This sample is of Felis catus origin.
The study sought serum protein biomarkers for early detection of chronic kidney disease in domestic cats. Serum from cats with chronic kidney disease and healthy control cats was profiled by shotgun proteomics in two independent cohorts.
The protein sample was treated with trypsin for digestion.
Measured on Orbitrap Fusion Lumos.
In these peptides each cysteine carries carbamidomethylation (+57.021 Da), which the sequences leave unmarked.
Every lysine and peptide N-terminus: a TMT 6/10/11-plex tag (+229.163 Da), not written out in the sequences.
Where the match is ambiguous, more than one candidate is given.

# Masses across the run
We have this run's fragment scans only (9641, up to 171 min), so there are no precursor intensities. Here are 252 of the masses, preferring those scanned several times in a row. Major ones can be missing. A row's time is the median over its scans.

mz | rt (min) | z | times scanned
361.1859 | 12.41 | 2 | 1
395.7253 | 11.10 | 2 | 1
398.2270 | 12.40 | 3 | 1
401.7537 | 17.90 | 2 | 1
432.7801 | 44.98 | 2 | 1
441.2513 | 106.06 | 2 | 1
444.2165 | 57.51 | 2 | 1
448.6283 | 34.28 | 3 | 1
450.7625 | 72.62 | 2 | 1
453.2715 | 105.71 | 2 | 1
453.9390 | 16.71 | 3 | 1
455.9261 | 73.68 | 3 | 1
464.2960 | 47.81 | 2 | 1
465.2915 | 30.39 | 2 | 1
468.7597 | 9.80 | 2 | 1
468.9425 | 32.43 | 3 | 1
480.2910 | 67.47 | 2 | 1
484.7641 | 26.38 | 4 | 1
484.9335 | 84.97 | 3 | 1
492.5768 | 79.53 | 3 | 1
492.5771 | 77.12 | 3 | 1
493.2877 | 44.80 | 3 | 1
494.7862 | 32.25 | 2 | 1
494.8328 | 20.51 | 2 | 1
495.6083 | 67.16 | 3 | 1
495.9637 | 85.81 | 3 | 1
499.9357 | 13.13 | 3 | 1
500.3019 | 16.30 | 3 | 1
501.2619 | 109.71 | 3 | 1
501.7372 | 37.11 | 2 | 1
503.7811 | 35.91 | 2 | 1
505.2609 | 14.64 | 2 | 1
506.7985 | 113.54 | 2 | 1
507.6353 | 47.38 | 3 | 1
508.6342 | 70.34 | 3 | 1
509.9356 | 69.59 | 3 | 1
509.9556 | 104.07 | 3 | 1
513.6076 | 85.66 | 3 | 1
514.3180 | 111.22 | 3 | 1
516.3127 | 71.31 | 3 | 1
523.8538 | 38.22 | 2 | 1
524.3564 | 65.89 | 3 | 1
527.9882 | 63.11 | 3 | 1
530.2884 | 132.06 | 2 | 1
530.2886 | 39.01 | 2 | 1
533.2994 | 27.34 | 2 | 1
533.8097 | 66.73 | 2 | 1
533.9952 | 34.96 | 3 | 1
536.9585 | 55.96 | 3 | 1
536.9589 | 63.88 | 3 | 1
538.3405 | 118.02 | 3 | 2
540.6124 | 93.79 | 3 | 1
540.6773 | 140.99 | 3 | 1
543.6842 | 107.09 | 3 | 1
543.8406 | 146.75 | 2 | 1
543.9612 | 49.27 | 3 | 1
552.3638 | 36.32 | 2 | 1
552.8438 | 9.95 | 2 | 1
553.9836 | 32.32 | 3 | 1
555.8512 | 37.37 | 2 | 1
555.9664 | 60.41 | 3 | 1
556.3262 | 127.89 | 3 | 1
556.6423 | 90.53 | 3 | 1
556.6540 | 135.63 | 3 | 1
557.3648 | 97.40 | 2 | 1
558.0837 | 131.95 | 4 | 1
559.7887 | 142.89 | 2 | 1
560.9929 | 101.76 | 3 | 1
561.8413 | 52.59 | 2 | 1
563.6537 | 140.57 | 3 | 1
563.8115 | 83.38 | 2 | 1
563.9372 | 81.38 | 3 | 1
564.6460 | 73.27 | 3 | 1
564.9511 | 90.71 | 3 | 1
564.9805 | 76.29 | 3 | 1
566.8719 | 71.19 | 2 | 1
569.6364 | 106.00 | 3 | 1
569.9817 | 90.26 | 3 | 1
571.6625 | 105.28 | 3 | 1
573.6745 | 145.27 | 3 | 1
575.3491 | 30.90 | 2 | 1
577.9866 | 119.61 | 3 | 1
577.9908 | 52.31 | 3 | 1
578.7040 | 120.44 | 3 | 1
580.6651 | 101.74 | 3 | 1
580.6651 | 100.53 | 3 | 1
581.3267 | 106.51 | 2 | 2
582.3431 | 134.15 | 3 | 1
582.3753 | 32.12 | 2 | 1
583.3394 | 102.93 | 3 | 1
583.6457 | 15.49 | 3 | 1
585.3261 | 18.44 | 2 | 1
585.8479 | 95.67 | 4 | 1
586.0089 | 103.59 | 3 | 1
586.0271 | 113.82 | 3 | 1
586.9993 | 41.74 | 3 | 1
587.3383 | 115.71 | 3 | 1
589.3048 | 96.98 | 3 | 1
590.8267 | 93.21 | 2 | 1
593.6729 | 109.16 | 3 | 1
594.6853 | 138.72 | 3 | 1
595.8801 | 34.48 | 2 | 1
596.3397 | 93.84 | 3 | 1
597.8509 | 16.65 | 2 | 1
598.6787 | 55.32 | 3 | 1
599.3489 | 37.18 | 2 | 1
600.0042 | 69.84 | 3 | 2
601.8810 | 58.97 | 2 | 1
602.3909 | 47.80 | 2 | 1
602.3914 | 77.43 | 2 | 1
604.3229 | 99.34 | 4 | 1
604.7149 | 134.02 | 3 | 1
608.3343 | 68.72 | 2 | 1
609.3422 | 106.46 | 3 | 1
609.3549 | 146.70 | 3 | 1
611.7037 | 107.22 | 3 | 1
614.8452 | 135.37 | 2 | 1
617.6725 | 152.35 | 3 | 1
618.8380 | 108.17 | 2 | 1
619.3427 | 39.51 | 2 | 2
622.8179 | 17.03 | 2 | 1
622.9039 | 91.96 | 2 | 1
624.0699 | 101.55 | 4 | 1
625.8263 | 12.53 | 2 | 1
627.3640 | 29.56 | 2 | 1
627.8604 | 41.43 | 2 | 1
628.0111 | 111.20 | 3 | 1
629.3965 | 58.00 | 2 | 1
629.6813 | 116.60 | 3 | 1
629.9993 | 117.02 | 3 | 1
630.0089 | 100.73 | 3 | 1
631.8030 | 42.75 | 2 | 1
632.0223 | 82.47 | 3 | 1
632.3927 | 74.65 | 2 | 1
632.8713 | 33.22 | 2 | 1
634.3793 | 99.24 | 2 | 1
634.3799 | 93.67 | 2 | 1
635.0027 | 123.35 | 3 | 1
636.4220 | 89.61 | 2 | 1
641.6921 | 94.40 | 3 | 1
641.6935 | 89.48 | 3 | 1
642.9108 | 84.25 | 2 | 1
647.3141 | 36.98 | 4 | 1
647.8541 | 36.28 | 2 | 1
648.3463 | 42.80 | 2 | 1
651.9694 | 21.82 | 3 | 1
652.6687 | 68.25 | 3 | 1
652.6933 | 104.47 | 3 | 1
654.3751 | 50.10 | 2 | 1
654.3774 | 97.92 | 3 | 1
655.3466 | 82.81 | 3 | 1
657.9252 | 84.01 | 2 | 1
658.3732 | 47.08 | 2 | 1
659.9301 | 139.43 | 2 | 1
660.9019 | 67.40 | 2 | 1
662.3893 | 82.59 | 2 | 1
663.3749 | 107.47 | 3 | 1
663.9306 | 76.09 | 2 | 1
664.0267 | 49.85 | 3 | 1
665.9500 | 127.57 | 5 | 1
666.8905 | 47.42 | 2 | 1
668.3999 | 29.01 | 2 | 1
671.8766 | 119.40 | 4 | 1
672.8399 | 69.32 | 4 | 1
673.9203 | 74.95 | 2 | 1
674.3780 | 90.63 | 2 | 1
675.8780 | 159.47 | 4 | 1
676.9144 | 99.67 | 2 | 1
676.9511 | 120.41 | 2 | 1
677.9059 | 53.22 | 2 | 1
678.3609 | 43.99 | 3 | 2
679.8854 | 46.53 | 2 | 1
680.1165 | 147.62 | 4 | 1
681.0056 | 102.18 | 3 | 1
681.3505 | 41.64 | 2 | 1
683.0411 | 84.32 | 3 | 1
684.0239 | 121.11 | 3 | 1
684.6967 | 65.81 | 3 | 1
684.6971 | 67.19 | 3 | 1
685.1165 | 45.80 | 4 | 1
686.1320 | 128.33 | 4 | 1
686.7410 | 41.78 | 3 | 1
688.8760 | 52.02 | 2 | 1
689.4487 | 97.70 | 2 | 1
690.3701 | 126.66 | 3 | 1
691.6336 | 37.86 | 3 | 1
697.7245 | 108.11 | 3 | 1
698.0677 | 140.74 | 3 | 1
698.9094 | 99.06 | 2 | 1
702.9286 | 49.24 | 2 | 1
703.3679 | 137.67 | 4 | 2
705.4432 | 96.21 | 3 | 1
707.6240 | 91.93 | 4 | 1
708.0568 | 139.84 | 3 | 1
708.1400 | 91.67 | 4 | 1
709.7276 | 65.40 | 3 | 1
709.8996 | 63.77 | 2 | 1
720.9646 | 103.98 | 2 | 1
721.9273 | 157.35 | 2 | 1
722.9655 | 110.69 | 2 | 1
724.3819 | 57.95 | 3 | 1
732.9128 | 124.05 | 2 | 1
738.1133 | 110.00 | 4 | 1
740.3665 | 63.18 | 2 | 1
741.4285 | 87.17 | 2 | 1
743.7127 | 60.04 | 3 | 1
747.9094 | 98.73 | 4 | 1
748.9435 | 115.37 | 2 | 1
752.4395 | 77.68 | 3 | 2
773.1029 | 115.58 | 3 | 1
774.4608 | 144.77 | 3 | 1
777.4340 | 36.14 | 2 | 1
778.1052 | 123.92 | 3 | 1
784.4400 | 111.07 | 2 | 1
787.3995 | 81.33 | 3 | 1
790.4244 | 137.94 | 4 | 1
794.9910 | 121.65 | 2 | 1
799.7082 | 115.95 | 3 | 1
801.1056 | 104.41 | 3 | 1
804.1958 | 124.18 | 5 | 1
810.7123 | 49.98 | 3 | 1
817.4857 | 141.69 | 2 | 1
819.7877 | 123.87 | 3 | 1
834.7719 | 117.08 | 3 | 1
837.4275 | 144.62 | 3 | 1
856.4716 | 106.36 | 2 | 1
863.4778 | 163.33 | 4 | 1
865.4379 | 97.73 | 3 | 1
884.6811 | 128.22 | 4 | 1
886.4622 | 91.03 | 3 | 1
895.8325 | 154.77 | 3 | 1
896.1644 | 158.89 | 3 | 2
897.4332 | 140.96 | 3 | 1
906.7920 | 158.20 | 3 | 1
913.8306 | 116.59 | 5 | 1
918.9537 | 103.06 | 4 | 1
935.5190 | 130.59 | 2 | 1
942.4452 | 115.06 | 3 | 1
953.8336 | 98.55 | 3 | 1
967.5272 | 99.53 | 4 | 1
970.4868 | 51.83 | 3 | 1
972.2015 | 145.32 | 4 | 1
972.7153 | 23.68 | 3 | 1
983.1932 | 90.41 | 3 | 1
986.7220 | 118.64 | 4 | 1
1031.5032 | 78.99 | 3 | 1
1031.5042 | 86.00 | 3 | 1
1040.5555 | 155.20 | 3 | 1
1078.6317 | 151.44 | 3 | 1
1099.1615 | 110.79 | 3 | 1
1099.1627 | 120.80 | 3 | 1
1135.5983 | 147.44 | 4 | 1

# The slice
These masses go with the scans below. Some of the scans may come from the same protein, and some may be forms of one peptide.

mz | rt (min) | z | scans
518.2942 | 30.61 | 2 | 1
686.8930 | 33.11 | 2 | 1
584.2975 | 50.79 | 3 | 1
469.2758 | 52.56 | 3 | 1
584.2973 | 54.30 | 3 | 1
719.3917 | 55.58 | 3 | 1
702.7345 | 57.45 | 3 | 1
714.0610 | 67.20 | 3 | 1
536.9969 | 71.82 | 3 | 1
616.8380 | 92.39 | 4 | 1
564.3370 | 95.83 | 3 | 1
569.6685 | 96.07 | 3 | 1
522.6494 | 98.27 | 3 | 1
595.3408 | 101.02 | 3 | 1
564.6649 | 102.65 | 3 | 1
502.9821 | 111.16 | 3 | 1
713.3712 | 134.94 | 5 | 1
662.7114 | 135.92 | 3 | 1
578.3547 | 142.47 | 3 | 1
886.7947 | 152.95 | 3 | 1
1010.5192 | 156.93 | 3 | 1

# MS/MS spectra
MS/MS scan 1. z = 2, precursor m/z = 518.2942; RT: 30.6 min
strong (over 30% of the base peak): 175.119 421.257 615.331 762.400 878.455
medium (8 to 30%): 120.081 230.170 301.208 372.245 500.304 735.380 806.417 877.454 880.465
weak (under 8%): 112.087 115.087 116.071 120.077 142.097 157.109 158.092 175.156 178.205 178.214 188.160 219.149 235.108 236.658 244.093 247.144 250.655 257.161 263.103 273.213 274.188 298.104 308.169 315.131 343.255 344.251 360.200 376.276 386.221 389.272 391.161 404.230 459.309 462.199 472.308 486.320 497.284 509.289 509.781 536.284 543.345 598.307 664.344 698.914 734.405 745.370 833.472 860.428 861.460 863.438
Annotated peaks:
112.087  R-NH3 immonium
120.081  F immonium
157.109  y1-H2O
158.092  y1-NH3
175.119  y1
219.149  internal-FV-CO
230.170  tag ion
235.108  internal-DF-CO
244.093  internal-QD
247.144  internal-FV
257.161  y2-NH3
263.103  internal-DF
273.213  a1
274.188  y2
301.208  b1
315.131  internal-AQD
344.251  a2
372.245  b2
391.161  internal-QDF
404.230  y3-NH3
421.257  y3
462.199  internal-AQDF
472.308  a3
500.304  b3
509.289  precursor-H2O^2+
509.781  precursor-NH3^2+
536.284  y4
598.307  b4-NH3
615.331  b4
664.344  y5
734.405  a5
735.380  y6
745.370  b5-NH3
762.400  b5
833.472  a6
861.460  b6
Best match: AAQDFVR
Certainty: 0.99
Protein: Inter-alpha-trypsin inhibitor heavy chain H1 (ITIH1, A0ABI8AD18)

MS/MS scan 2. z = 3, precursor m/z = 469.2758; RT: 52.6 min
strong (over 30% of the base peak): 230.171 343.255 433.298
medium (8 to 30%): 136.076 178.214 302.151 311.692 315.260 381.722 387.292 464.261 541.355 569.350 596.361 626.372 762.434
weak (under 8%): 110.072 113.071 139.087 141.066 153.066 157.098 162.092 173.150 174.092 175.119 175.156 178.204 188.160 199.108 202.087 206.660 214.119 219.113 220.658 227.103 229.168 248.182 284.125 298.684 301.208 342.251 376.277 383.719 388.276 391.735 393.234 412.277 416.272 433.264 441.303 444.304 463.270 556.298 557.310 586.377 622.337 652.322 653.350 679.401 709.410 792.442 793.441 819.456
Annotated peaks:
230.171  tag ion
315.260  a1
343.255  b1
376.277  y1
416.272  y2-NH3
433.298  y2
463.270  precursor-H2O^3+
541.355  a3
569.350  b3
679.401  b4-H2O
709.410  y4
819.456  y5-H2O
Best match: LPEQFEGK
Certainty: 0.95
Protein: Laminin subunit alpha 2 (LAMA2, A0ABI7XR20)

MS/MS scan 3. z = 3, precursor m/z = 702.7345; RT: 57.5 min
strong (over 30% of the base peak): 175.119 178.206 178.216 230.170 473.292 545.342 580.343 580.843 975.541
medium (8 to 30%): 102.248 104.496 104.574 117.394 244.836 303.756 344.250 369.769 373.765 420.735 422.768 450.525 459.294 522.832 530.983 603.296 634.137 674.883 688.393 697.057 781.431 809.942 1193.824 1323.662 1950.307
Annotated peaks:
175.119  y1
230.170  tag ion
422.768  b3^2+
473.292  b4^2+
522.832  b5^2+
545.342  y5
580.343  b6^2+
580.843  b6^2+ isotope
697.057  precursor-NH3^3+
781.431  b10^2+
809.942  b11^2+
Best match: KQ(+0.98)QTVDTSVDGVTIR
Certainty: 0.50
Also possible: KQQ(+0.98)TVDTSVDGVTIR (confidence 0.45)
Protein: Inter-alpha-trypsin inhibitor heavy chain H1 (ITIH1, A0ABI8AD18)

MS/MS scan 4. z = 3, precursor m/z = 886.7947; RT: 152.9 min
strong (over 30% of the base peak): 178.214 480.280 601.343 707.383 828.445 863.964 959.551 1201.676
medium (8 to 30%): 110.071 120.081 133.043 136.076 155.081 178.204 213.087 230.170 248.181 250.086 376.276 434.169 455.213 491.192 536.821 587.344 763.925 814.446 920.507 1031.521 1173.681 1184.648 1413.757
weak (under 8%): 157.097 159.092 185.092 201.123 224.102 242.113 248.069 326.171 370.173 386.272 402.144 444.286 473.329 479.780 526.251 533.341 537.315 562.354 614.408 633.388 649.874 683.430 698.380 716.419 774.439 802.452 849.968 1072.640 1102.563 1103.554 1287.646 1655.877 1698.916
Annotated peaks:
120.081  F immonium
133.043  C(cam) immonium
155.081  internal-GP
157.097  internal-PS-CO
185.092  internal-PS
201.123  internal-LS
213.087  internal-PD
224.102  internal-GPS-H2O
230.170  tag ion
242.113  internal-GPS
248.069  internal-SC
250.086  y2
326.171  internal-PDI
370.173  internal-SQGP
386.272  b1
402.144  internal-GPSC
434.169  y4
455.213  internal-DIEP
480.280  b6^2+
491.192  y5
526.251  internal-PDIEA
533.341  b2
536.821  b7^2+
601.343  b8^2+
649.874  b9^2+
698.380  b10-H2O^2+
707.383  b10^2+
763.925  b11^2+
828.445  b12^2+
863.964  b13^2+
920.507  b14^2+
959.551  b6
1072.640  b7
1173.681  a8
1184.648  b8-NH3
1201.676  b8
1413.757  b10
1655.877  b12
Best match: RFPTIDIEPDIEALLSQGPSCA
Certainty: 0.99
Protein: Glutathione peroxidase (GPX1, A0ABI7ZUJ8)

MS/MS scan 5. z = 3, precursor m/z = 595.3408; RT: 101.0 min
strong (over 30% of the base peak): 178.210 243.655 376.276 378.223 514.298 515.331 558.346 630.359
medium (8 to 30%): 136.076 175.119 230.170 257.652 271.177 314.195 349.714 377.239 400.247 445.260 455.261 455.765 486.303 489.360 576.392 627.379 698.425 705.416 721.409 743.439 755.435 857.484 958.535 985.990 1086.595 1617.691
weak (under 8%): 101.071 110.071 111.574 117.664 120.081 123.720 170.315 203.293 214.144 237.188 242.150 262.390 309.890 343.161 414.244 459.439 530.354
Annotated peaks:
110.071  H immonium
120.081  F immonium
175.119  y1
230.170  tag ion
242.150  internal-LAG
257.652  b2^2+
271.177  y2-NH3
314.195  b3^2+
343.161  internal-NLN(+0.98)
349.714  b4^2+
377.239  b1
378.223  b5^2+
455.261  b7-H2O^2+
486.303  a2
514.298  b2
515.331  y5
627.379  b3
630.359  y6
698.425  b4
743.439  y7
755.435  b5
857.484  y8
958.535  y9
1086.595  y11
Best match: FHLAGATNLN(+0.98)GGLLR
Certainty: 0.99
Protein: Inter-alpha-trypsin inhibitor heavy chain H1 (ITIH1, A0ABI8AD18)

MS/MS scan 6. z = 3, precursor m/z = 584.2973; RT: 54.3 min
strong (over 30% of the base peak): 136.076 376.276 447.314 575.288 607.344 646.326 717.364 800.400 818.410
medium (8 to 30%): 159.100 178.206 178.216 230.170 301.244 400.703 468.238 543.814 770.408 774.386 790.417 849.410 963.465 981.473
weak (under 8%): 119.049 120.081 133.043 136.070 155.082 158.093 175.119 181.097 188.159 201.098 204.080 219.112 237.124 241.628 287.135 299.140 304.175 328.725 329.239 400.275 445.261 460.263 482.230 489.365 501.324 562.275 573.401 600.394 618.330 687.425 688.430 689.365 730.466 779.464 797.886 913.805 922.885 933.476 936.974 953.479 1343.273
Annotated peaks:
133.043  C(cam) immonium
136.076  Y immonium
230.170  tag ion
304.175  y3^2+
376.276  y1
447.314  y2
460.263  b2
575.288  b3
607.344  y3
618.330  a4
646.326  b4
689.365  a5
717.364  b5
770.408  y4
790.417  a6
800.400  b6-H2O
818.410  b6
933.476  y5
953.479  a7
963.465  b7-H2O
981.473  b7
Best match: TEDAATYYCAK
Certainty: 0.99
Protein: IgH variable region (A0A291NGZ5)

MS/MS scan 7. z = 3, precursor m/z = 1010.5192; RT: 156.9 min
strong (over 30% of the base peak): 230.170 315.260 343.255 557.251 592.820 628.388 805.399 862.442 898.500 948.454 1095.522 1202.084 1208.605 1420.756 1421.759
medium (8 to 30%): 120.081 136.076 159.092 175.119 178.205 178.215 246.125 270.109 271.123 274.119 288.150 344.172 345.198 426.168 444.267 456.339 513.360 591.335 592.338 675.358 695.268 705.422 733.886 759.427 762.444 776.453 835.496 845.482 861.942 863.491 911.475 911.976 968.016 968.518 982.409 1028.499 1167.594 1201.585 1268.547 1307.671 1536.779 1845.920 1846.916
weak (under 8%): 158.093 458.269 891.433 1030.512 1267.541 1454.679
Annotated peaks:
120.081  F immonium
136.076  Y immonium
158.093  y1-NH3
159.092  W immonium
175.119  y1
230.170  tag ion
246.125  internal-SW-CO
270.109  internal-PGD
274.119  internal-SW
288.150  internal-MR
315.260  a1
343.255  b1
344.172  y2-NH3
426.168  internal-DYF
456.339  b2
458.269  b6^2+
513.360  b3
592.820  b9^2+
628.388  b4
675.358  y5
695.268  internal-PGDYFD
759.427  b5
805.399  b12^2+
861.942  b13^2+
862.442  b13^2+ isotope
891.433  y7
898.500  b6-NH3
911.475  b14^2+
948.454  y8
968.016  b15^2+
1095.522  y9
1167.594  b9-NH3
1201.585  y20^2+
1208.605  y10
1307.671  y11
1420.756  y12
1421.759  y12 isotope
1845.920  y15
Best match: ILGDMRPGDYFDLVLFGSEVQSWR
Certainty: 0.99
Protein: Inter-alpha-trypsin inhibitor heavy chain H1 (ITIH1, A0ABI8AD18)

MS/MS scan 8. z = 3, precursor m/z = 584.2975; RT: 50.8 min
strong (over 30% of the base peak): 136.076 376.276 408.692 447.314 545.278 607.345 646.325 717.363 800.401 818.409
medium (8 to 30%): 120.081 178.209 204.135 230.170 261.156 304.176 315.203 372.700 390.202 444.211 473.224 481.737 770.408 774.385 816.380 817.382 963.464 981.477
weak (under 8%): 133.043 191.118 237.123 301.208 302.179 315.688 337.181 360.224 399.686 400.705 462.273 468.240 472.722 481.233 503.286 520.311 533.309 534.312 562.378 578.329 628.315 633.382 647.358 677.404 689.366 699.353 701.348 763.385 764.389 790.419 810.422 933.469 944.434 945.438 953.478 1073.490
The same precursor as scan 6, but 4 min earlier. Shared peaks include that scan's b6, b7, y1, y2, y3, y3^2+, y4 and y5.
Annotated peaks:
133.043  C(cam) immonium
136.076  Y immonium
230.170  tag ion
304.176  y3^2+
376.276  y1
447.314  y2
607.345  y3
628.315  b4-H2O
646.325  b4
689.366  a5
699.353  b5-H2O
717.363  b5
770.408  y4
790.419  a6
800.401  b6-H2O
818.409  b6
933.469  y5
953.478  a7
963.464  b7-H2O
981.477  b7
Best match: TEDAATYYCAK
Certainty: 0.99
Protein: IgH variable region (A0A291NGZ5)

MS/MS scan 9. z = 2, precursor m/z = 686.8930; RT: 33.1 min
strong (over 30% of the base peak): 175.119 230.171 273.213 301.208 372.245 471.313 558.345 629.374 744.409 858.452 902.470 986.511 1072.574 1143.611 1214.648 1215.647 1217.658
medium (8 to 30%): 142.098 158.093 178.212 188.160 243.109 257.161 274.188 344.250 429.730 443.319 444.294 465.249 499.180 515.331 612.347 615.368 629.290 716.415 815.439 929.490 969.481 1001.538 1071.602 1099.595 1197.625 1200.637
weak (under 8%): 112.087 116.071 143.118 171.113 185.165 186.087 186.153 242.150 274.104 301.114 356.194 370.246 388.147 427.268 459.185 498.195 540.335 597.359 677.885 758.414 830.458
Annotated peaks:
112.087  R-NH3 immonium
143.118  internal-AV-CO
158.093  y1-NH3
171.113  internal-AV
175.119  y1
186.087  internal-NA
230.171  tag ion
242.150  internal-AGL
243.109  internal-NAG
257.161  y2-NH3
273.213  a1
274.104  internal-SGE
274.188  y2
301.114  internal-GEN
301.208  b1
344.250  a2
356.194  internal-NAGL
370.246  y3-NH3
372.245  b2
388.147  internal-SGEN
427.268  y4-NH3
443.319  a3
444.294  y4
471.313  b3
515.331  y5
540.335  b4-H2O
558.345  b4
597.359  b5-H2O
612.347  y6-NH3
615.368  b5
629.374  y6
677.885  precursor-H2O^2+
716.415  a6
744.409  b6
758.414  y7
815.439  y8
830.458  a7
858.452  b7
902.470  y9
929.490  b8
969.481  b9-NH3
986.511  b9
1001.538  y10
1071.602  a10
1072.574  y11
1099.595  b10
Best match: AAVSGENAGLVR
Certainty: 0.99
Protein: Inter-alpha-trypsin inhibitor heavy chain H1 (ITIH1, A0ABI8AD18)

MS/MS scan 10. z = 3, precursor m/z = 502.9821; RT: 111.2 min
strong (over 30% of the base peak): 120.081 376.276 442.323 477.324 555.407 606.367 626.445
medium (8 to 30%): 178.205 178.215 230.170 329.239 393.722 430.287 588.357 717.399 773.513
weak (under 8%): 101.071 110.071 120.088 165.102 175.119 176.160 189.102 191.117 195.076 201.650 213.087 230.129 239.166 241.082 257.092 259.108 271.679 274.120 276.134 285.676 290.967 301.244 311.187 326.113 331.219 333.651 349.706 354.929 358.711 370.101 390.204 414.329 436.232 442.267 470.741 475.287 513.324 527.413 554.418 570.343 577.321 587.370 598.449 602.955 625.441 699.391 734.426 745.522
Annotated peaks:
101.071  Q immonium
120.081  F immonium
230.170  tag ion
239.166  y2^2+
276.134  internal-FQ
301.244  a1
329.239  b1
358.711  y4-H2O^2+
376.276  y1
414.329  a2
442.323  b2
477.324  y2
527.413  a3
555.407  b3
588.357  y3-H2O
598.449  a4
606.367  y3
626.445  b4
717.399  y4-NH3
734.426  y4
745.522  a5
773.513  b5
Best match: VLLAFQETK
Certainty: 0.99
Protein: Sushi domain-containing protein (C4BPB, A0ABI7W8D4)

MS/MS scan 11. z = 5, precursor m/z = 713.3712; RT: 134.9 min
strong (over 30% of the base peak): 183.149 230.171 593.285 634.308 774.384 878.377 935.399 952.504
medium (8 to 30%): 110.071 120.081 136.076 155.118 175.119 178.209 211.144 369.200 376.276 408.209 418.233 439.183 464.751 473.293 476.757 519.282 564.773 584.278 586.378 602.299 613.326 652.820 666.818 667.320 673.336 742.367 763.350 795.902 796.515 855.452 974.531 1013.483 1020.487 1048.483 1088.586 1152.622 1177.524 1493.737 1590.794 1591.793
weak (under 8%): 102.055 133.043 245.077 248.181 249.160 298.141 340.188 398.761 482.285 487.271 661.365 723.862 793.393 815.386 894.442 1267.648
Annotated peaks:
102.055  E immonium
110.071  H immonium
175.119  y1
183.149  internal-PI-CO
211.144  internal-PI
230.171  tag ion
245.077  internal-DE
340.188  internal-LEP
369.200  y3
418.233  b2
439.183  internal-PPED
473.293  internal-DK
476.757  y8^2+
482.285  y4
519.282  b3
586.378  internal-IDK
613.326  y5
634.308  b4
742.367  y6
763.350  b5
795.902  y14^2+
796.515  internal-PIIDK
855.452  y7
878.377  b6
935.399  b7
952.504  y8
974.531  y15^2+
1020.487  a8
1048.483  b8
1088.586  y17^2+
1152.622  y10
1177.524  b9
1267.648  y11
1493.737  y13
1590.794  y14
1591.793  y14 isotope
Best match: GMTDEDGLEPIIDKPPEDSLPLEMLGHR
Certainty: 0.99
Protein: Inter-alpha-trypsin inhibitor heavy chain H1 (ITIH1, A0ABI8AD18)

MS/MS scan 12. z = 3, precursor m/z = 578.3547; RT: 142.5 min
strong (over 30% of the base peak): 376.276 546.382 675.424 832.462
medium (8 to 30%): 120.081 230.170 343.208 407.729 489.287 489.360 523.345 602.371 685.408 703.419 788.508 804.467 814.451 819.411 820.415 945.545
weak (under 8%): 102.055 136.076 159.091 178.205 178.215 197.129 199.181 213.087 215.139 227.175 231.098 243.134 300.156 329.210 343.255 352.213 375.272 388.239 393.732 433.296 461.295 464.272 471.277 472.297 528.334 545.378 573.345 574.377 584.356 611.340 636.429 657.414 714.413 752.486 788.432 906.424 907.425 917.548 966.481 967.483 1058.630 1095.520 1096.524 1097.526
Annotated peaks:
102.055  E immonium
197.129  internal-TL-H2O
199.181  internal-IL-CO
213.087  internal-TE-H2O
215.139  internal-TL
227.175  internal-IL
230.170  tag ion
231.098  internal-TE
243.134  internal-EI
300.156  internal-LEG
329.210  y4-H2O^2+
376.276  y1
388.239  b2
461.295  a3
471.277  b3-H2O
489.287  b3
489.360  y2
546.382  y3
574.377  a4
584.356  b4-H2O
602.371  b4
657.414  y4-H2O
675.424  y4
685.408  b5-H2O
703.419  b5
788.508  y5
804.467  a6
814.451  b6-H2O
832.462  b6
917.548  a7
945.545  b7
1058.630  b8
Best match: GTTLTEILEGLK
Certainty: 0.99
Protein: Serpin domain-containing protein (SERPINA3, A0ABI7Y170)

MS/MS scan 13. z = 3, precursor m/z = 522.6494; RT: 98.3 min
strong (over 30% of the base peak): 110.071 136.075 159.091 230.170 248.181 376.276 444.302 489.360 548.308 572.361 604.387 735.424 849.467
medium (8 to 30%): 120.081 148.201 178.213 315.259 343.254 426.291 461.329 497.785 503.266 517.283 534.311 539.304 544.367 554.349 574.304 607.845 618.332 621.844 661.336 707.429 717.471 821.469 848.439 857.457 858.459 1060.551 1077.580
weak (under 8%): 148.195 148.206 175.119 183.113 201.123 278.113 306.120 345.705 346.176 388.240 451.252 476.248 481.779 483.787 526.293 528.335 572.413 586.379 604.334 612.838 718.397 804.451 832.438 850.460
Annotated peaks:
136.075  Y immonium
230.170  tag ion
278.113  internal-YN
315.259  a1
343.254  b1
376.276  y1
426.291  b2-H2O
444.302  b2
489.360  y2
544.367  a3
554.349  b3-H2O
572.361  b3
586.379  y3-H2O
604.387  y3
707.429  a4
717.471  y4
718.397  b4-NH3
735.424  b4
821.469  a5
832.438  b5-NH3
849.467  b5
1060.551  b7-NH3
1077.580  b7
Best match: LTQYNIDIK
Certainty: 0.99
Protein: Inter-alpha-trypsin inhibitor heavy chain H1 (ITIH1, A0ABI8AD18)

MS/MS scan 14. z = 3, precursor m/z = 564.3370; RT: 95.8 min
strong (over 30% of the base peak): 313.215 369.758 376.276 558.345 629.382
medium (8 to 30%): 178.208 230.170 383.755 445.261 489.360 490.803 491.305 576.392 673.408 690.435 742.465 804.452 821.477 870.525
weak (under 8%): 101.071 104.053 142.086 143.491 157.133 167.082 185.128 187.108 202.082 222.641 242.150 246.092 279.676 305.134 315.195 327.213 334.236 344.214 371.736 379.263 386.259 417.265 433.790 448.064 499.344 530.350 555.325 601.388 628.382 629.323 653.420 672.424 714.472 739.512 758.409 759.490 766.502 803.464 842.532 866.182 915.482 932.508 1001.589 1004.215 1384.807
Annotated peaks:
101.071  Q immonium
104.053  M immonium
157.133  internal-LA-CO
185.128  internal-LA
202.082  internal-NS
230.170  tag ion
242.150  internal-LQ
246.092  internal-MN
344.214  b1
376.276  y1
417.265  a2
445.261  b2
489.360  y2
530.350  a3
558.345  b3
576.392  y3
601.388  a4
629.382  b4
672.424  y4-H2O
673.408  y4-NH3
690.435  y4
714.472  a5
742.465  b5
803.464  y5-H2O
804.452  y5-NH3
821.477  y5
842.532  a6
870.525  b6
932.508  y6-NH3
Best match: NTLALQMNSLK
Certainty: 0.99
Protein: IgH variable region (A0A291NGZ5)

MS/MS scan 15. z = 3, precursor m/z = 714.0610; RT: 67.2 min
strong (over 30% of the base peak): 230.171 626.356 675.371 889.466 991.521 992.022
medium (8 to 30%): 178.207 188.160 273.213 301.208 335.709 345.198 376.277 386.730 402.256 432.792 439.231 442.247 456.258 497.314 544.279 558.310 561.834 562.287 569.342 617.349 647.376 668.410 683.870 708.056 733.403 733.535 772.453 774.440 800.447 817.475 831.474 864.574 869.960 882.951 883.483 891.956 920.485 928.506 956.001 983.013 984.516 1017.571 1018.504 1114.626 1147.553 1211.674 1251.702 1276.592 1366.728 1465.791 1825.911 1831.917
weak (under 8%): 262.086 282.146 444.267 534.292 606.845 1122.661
Annotated peaks:
230.171  tag ion
262.086  internal-TC
273.213  a1
301.208  b1
376.277  y1
402.256  b2
432.792  y3^2+
497.314  y4^2+
534.292  a3
544.279  b3-H2O
561.834  y5^2+
562.287  b3
617.349  y6-H2O^2+
626.356  y6^2+
647.376  a4
675.371  b4
683.870  y7^2+
708.056  precursor-H2O^3+
733.403  y8^2+
733.535  y2
774.440  b5
864.574  y3
869.960  y10^2+
882.951  b11^2+
889.466  b6
920.485  y11^2+
1018.504  b7
1122.661  y5
1147.553  b8
1251.702  y6
1276.592  b9
1366.728  y7
1465.791  y8
Best match: ATCLVDEEEMKK
Certainty: 0.99
Protein: Inter-alpha-trypsin inhibitor heavy chain H1 (ITIH1, A0ABI8AD18)

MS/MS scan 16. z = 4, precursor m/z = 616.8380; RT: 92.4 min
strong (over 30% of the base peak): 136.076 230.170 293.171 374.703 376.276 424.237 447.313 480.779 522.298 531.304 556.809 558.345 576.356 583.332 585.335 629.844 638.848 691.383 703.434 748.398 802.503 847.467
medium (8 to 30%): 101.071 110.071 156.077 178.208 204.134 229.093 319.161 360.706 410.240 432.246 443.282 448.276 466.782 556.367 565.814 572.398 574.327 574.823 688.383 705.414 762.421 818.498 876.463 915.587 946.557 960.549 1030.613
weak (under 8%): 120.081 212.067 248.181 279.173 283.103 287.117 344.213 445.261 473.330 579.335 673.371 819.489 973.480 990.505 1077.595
Annotated peaks:
101.071  Q immonium
110.071  H immonium
120.081  F immonium
136.076  Y immonium
229.093  internal-NN
230.170  tag ion
293.171  b3^2+
374.703  b4^2+
376.276  y1
424.237  b5^2+
447.313  y2
448.276  b2
480.779  b6^2+
522.298  b7-H2O^2+
531.304  b7^2+
558.345  y3-H2O
565.814  b8-H2O^2+
574.823  b8^2+
576.356  y3
585.335  b3
629.844  b9-H2O^2+
638.848  b9^2+
673.371  y4-H2O
688.383  b10^2+
691.383  y4
748.398  b4
762.421  y5
847.467  b5
876.463  y6
960.549  b6
973.480  y7-NH3
990.505  y7
Best match: FAHYVITSQVVNNADEAK
Certainty: 0.99
Protein: Inter-alpha-trypsin inhibitor heavy chain H1 (ITIH1, A0ABI8AD18)

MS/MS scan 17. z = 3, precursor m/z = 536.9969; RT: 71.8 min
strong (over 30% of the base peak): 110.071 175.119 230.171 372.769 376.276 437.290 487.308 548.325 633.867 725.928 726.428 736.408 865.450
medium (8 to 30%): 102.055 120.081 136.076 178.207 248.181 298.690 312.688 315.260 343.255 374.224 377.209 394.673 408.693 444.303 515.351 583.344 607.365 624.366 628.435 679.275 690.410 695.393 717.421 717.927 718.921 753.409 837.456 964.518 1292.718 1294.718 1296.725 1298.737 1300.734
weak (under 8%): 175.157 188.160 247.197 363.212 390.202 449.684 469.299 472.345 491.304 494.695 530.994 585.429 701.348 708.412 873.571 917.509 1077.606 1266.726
Annotated peaks:
102.055  E immonium
136.076  Y immonium
175.119  y1
230.171  tag ion
315.260  a1
343.255  b1
372.769  y4^2+
437.290  y5^2+
444.303  b2
515.351  y2-NH3
530.994  precursor-H2O^3+
583.344  y7^2+
607.365  b3
628.435  y3-NH3
633.867  y8^2+
708.412  a4
736.408  b4
837.456  a5
865.450  b5
873.571  y5
964.518  b6
1077.606  b7
1266.726  y8
Best match: LTYEEVLKR
Certainty: 0.99
Protein: Inter-alpha-trypsin inhibitor heavy chain H1 (ITIH1, A0ABI8AD18)

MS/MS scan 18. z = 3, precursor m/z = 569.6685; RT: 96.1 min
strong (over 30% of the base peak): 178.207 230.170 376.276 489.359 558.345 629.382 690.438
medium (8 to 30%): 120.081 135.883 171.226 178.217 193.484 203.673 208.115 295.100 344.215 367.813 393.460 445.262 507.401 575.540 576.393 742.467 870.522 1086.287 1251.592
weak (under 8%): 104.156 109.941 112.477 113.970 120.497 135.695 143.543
Against scan 14, this peptide measures about 15.99 Da heavier. Recurring here: that scan's b3, b4, b5, b6, y1, y2, y3 and y4.
Annotated peaks:
230.170  tag ion
344.215  b1
376.276  y1
445.262  b2
489.359  y2
558.345  b3
576.393  y3
629.382  b4
690.438  y4
742.467  b5
870.522  b6
Best match: NTLALQM(+15.99)NSLK
Certainty: 0.99
Protein: IgH variable region (A0A291NGZ5)

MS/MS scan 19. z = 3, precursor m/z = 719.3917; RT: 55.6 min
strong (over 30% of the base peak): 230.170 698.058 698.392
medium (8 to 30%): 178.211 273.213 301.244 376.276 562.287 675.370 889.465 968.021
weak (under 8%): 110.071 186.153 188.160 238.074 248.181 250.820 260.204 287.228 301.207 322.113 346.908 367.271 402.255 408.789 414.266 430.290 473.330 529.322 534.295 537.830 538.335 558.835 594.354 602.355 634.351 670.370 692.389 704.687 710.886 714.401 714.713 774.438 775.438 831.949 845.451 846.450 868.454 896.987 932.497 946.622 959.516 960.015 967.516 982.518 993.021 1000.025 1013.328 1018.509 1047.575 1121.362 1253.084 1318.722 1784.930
Compared with scan 15, this peptide measures about 15.99 Da heavier. The peaks in common include scan 15's b1, b2, b3, b4, b5, b6, b7 and y1. Shifted by that mass, divided by the ion's charge: scan 15's y6^2+ to 634.351.
Annotated peaks:
230.170  tag ion
273.213  a1
301.207  b1
367.271  y2^2+
376.276  y1
402.255  b2
534.295  a3
562.287  b3
602.355  y6-CH4SO^2+
634.351  y6^2+
675.370  b4
698.058  precursor-CH4SO^3+
774.438  b5
889.465  b6
1018.509  b7
1318.722  y7-CH4SO
Best match: ATCLVDEEEM(+15.99)KK
Certainty: 0.99
Protein: Inter-alpha-trypsin inhibitor heavy chain H1 (ITIH1, A0ABI8AD18)

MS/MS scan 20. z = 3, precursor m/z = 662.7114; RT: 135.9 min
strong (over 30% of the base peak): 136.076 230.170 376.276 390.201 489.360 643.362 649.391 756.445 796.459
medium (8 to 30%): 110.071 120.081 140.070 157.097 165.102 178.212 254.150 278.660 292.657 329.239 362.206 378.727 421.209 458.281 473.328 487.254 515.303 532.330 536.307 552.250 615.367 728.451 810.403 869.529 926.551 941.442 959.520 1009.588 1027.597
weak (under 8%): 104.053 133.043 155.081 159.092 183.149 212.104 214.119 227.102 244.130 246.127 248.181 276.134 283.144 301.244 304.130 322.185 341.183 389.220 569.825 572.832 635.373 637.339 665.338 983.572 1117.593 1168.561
Annotated peaks:
120.081  F immonium
133.043  C(cam) immonium
136.076  Y immonium
230.170  tag ion
301.244  a1
329.239  b1
376.276  y1
458.281  b2
489.360  y2
515.303  b3
615.367  a4
643.362  b4
649.391  y3
728.451  a5
756.445  b5
796.459  y4
869.529  b6
926.551  b7
959.520  y5
1009.588  b8-H2O
1027.597  b8
1117.593  y7
Best match: VEGQILGTYFCIK
Certainty: 0.99
Protein: Sushi domain-containing protein (C4BPB, A0ABI7W8D4)

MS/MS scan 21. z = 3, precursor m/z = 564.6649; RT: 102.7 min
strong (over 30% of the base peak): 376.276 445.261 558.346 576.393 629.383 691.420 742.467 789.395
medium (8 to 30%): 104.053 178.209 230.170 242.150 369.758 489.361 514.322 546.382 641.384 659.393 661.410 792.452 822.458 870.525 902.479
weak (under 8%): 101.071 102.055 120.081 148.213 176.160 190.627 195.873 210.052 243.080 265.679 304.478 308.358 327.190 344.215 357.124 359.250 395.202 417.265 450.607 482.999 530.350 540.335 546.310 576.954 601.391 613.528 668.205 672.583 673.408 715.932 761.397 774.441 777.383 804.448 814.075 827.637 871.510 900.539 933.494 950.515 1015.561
Relative to scan 14, this peptide measures about 0.98 Da heavier. Recurring here: that scan's b2, b3, b4, b5, b6, y1, y2 and y3. Shifted by that mass: that scan's y4 to 691.420, y5 to 822.458.
Annotated peaks:
101.071  Q immonium
104.053  M immonium
230.170  tag ion
242.150  internal-LQ
344.215  b1
359.250  y1-NH3
376.276  y1
417.265  a2
445.261  b2
489.361  y2
530.350  a3
540.335  b3-H2O
558.346  b3
576.393  y3
601.391  a4
629.383  b4
673.408  y4-H2O
691.420  y4
742.467  b5
804.448  y5-H2O
822.458  y5
870.525  b6
933.494  y6-NH3
950.515  y6
Best match: NTLALQMN(+0.98)SLK
Certainty: 0.99
Protein: IgH variable region (A0A291NGZ5)

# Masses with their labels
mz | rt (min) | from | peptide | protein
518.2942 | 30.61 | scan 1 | AAQDFVR | ITIH1
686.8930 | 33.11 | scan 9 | AAVSGENAGLVR | ITIH1
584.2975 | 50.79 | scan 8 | TEDAATYYCAK | IgH variable region (A0A291NGZ5)
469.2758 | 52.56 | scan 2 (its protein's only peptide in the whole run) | LPEQFEGK | LAMA2 (rests on one peptide)
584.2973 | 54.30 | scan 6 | TEDAATYYCAK | IgH variable region (A0A291NGZ5)
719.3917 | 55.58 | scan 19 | ATCLVDEEEM(+15.99)KK | ITIH1
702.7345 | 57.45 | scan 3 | KQ(+0.98)QTVDTSVDGVTIR (site uncertain) | ITIH1
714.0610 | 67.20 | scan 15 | ATCLVDEEEMKK | ITIH1
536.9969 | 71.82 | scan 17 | LTYEEVLKR | ITIH1
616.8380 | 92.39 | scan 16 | FAHYVITSQVVNNADEAK | ITIH1
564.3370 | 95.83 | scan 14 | NTLALQMNSLK | IgH variable region (A0A291NGZ5)
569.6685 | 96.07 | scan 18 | NTLALQM(+15.99)NSLK | IgH variable region (A0A291NGZ5)
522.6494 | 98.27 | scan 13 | LTQYNIDIK | ITIH1
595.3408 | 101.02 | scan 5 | FHLAGATNLN(+0.98)GGLLR | ITIH1
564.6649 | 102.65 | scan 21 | NTLALQMN(+0.98)SLK | IgH variable region (A0A291NGZ5)
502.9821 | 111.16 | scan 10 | VLLAFQETK | C4BPB
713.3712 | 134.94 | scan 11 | GMTDEDGLEPIIDKPPEDSLPLEMLGHR | ITIH1
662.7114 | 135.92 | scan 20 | VEGQILGTYFCIK | C4BPB
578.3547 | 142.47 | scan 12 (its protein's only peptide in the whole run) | GTTLTEILEGLK | SERPINA3 (rests on one peptide)
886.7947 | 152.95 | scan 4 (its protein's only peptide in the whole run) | RFPTIDIEPDIEALLSQGPSCA | GPX1 (rests on one peptide)
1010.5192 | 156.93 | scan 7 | ILGDMRPGDYFDLVLFGSEVQSWR | ITIH1

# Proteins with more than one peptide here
- Scans 1, 3, 5, 7, 9, 11, 13, 15, 16, 17 and 19: 10 peptides of Inter-alpha-trypsin inhibitor heavy chain H1 (ITIH1, A0ABI8AD18). These scans cover residues 39-53, 65-82, 125-136, 161-169, 171-179, 317-340, 353-359, 361-375, 537-548 and 612-639 of its 910 residues.
- Scans 6, 8, 14, 18 and 21: 2 peptides of IgH variable region (A0A291NGZ5). These scans cover residues 96-117 of its 172 residues.
- Scans 10 and 20: 2 peptides of Sushi domain-containing protein (C4BPB, A0ABI7W8D4). These scans cover residues 38-50 and 208-216 of its 259 residues.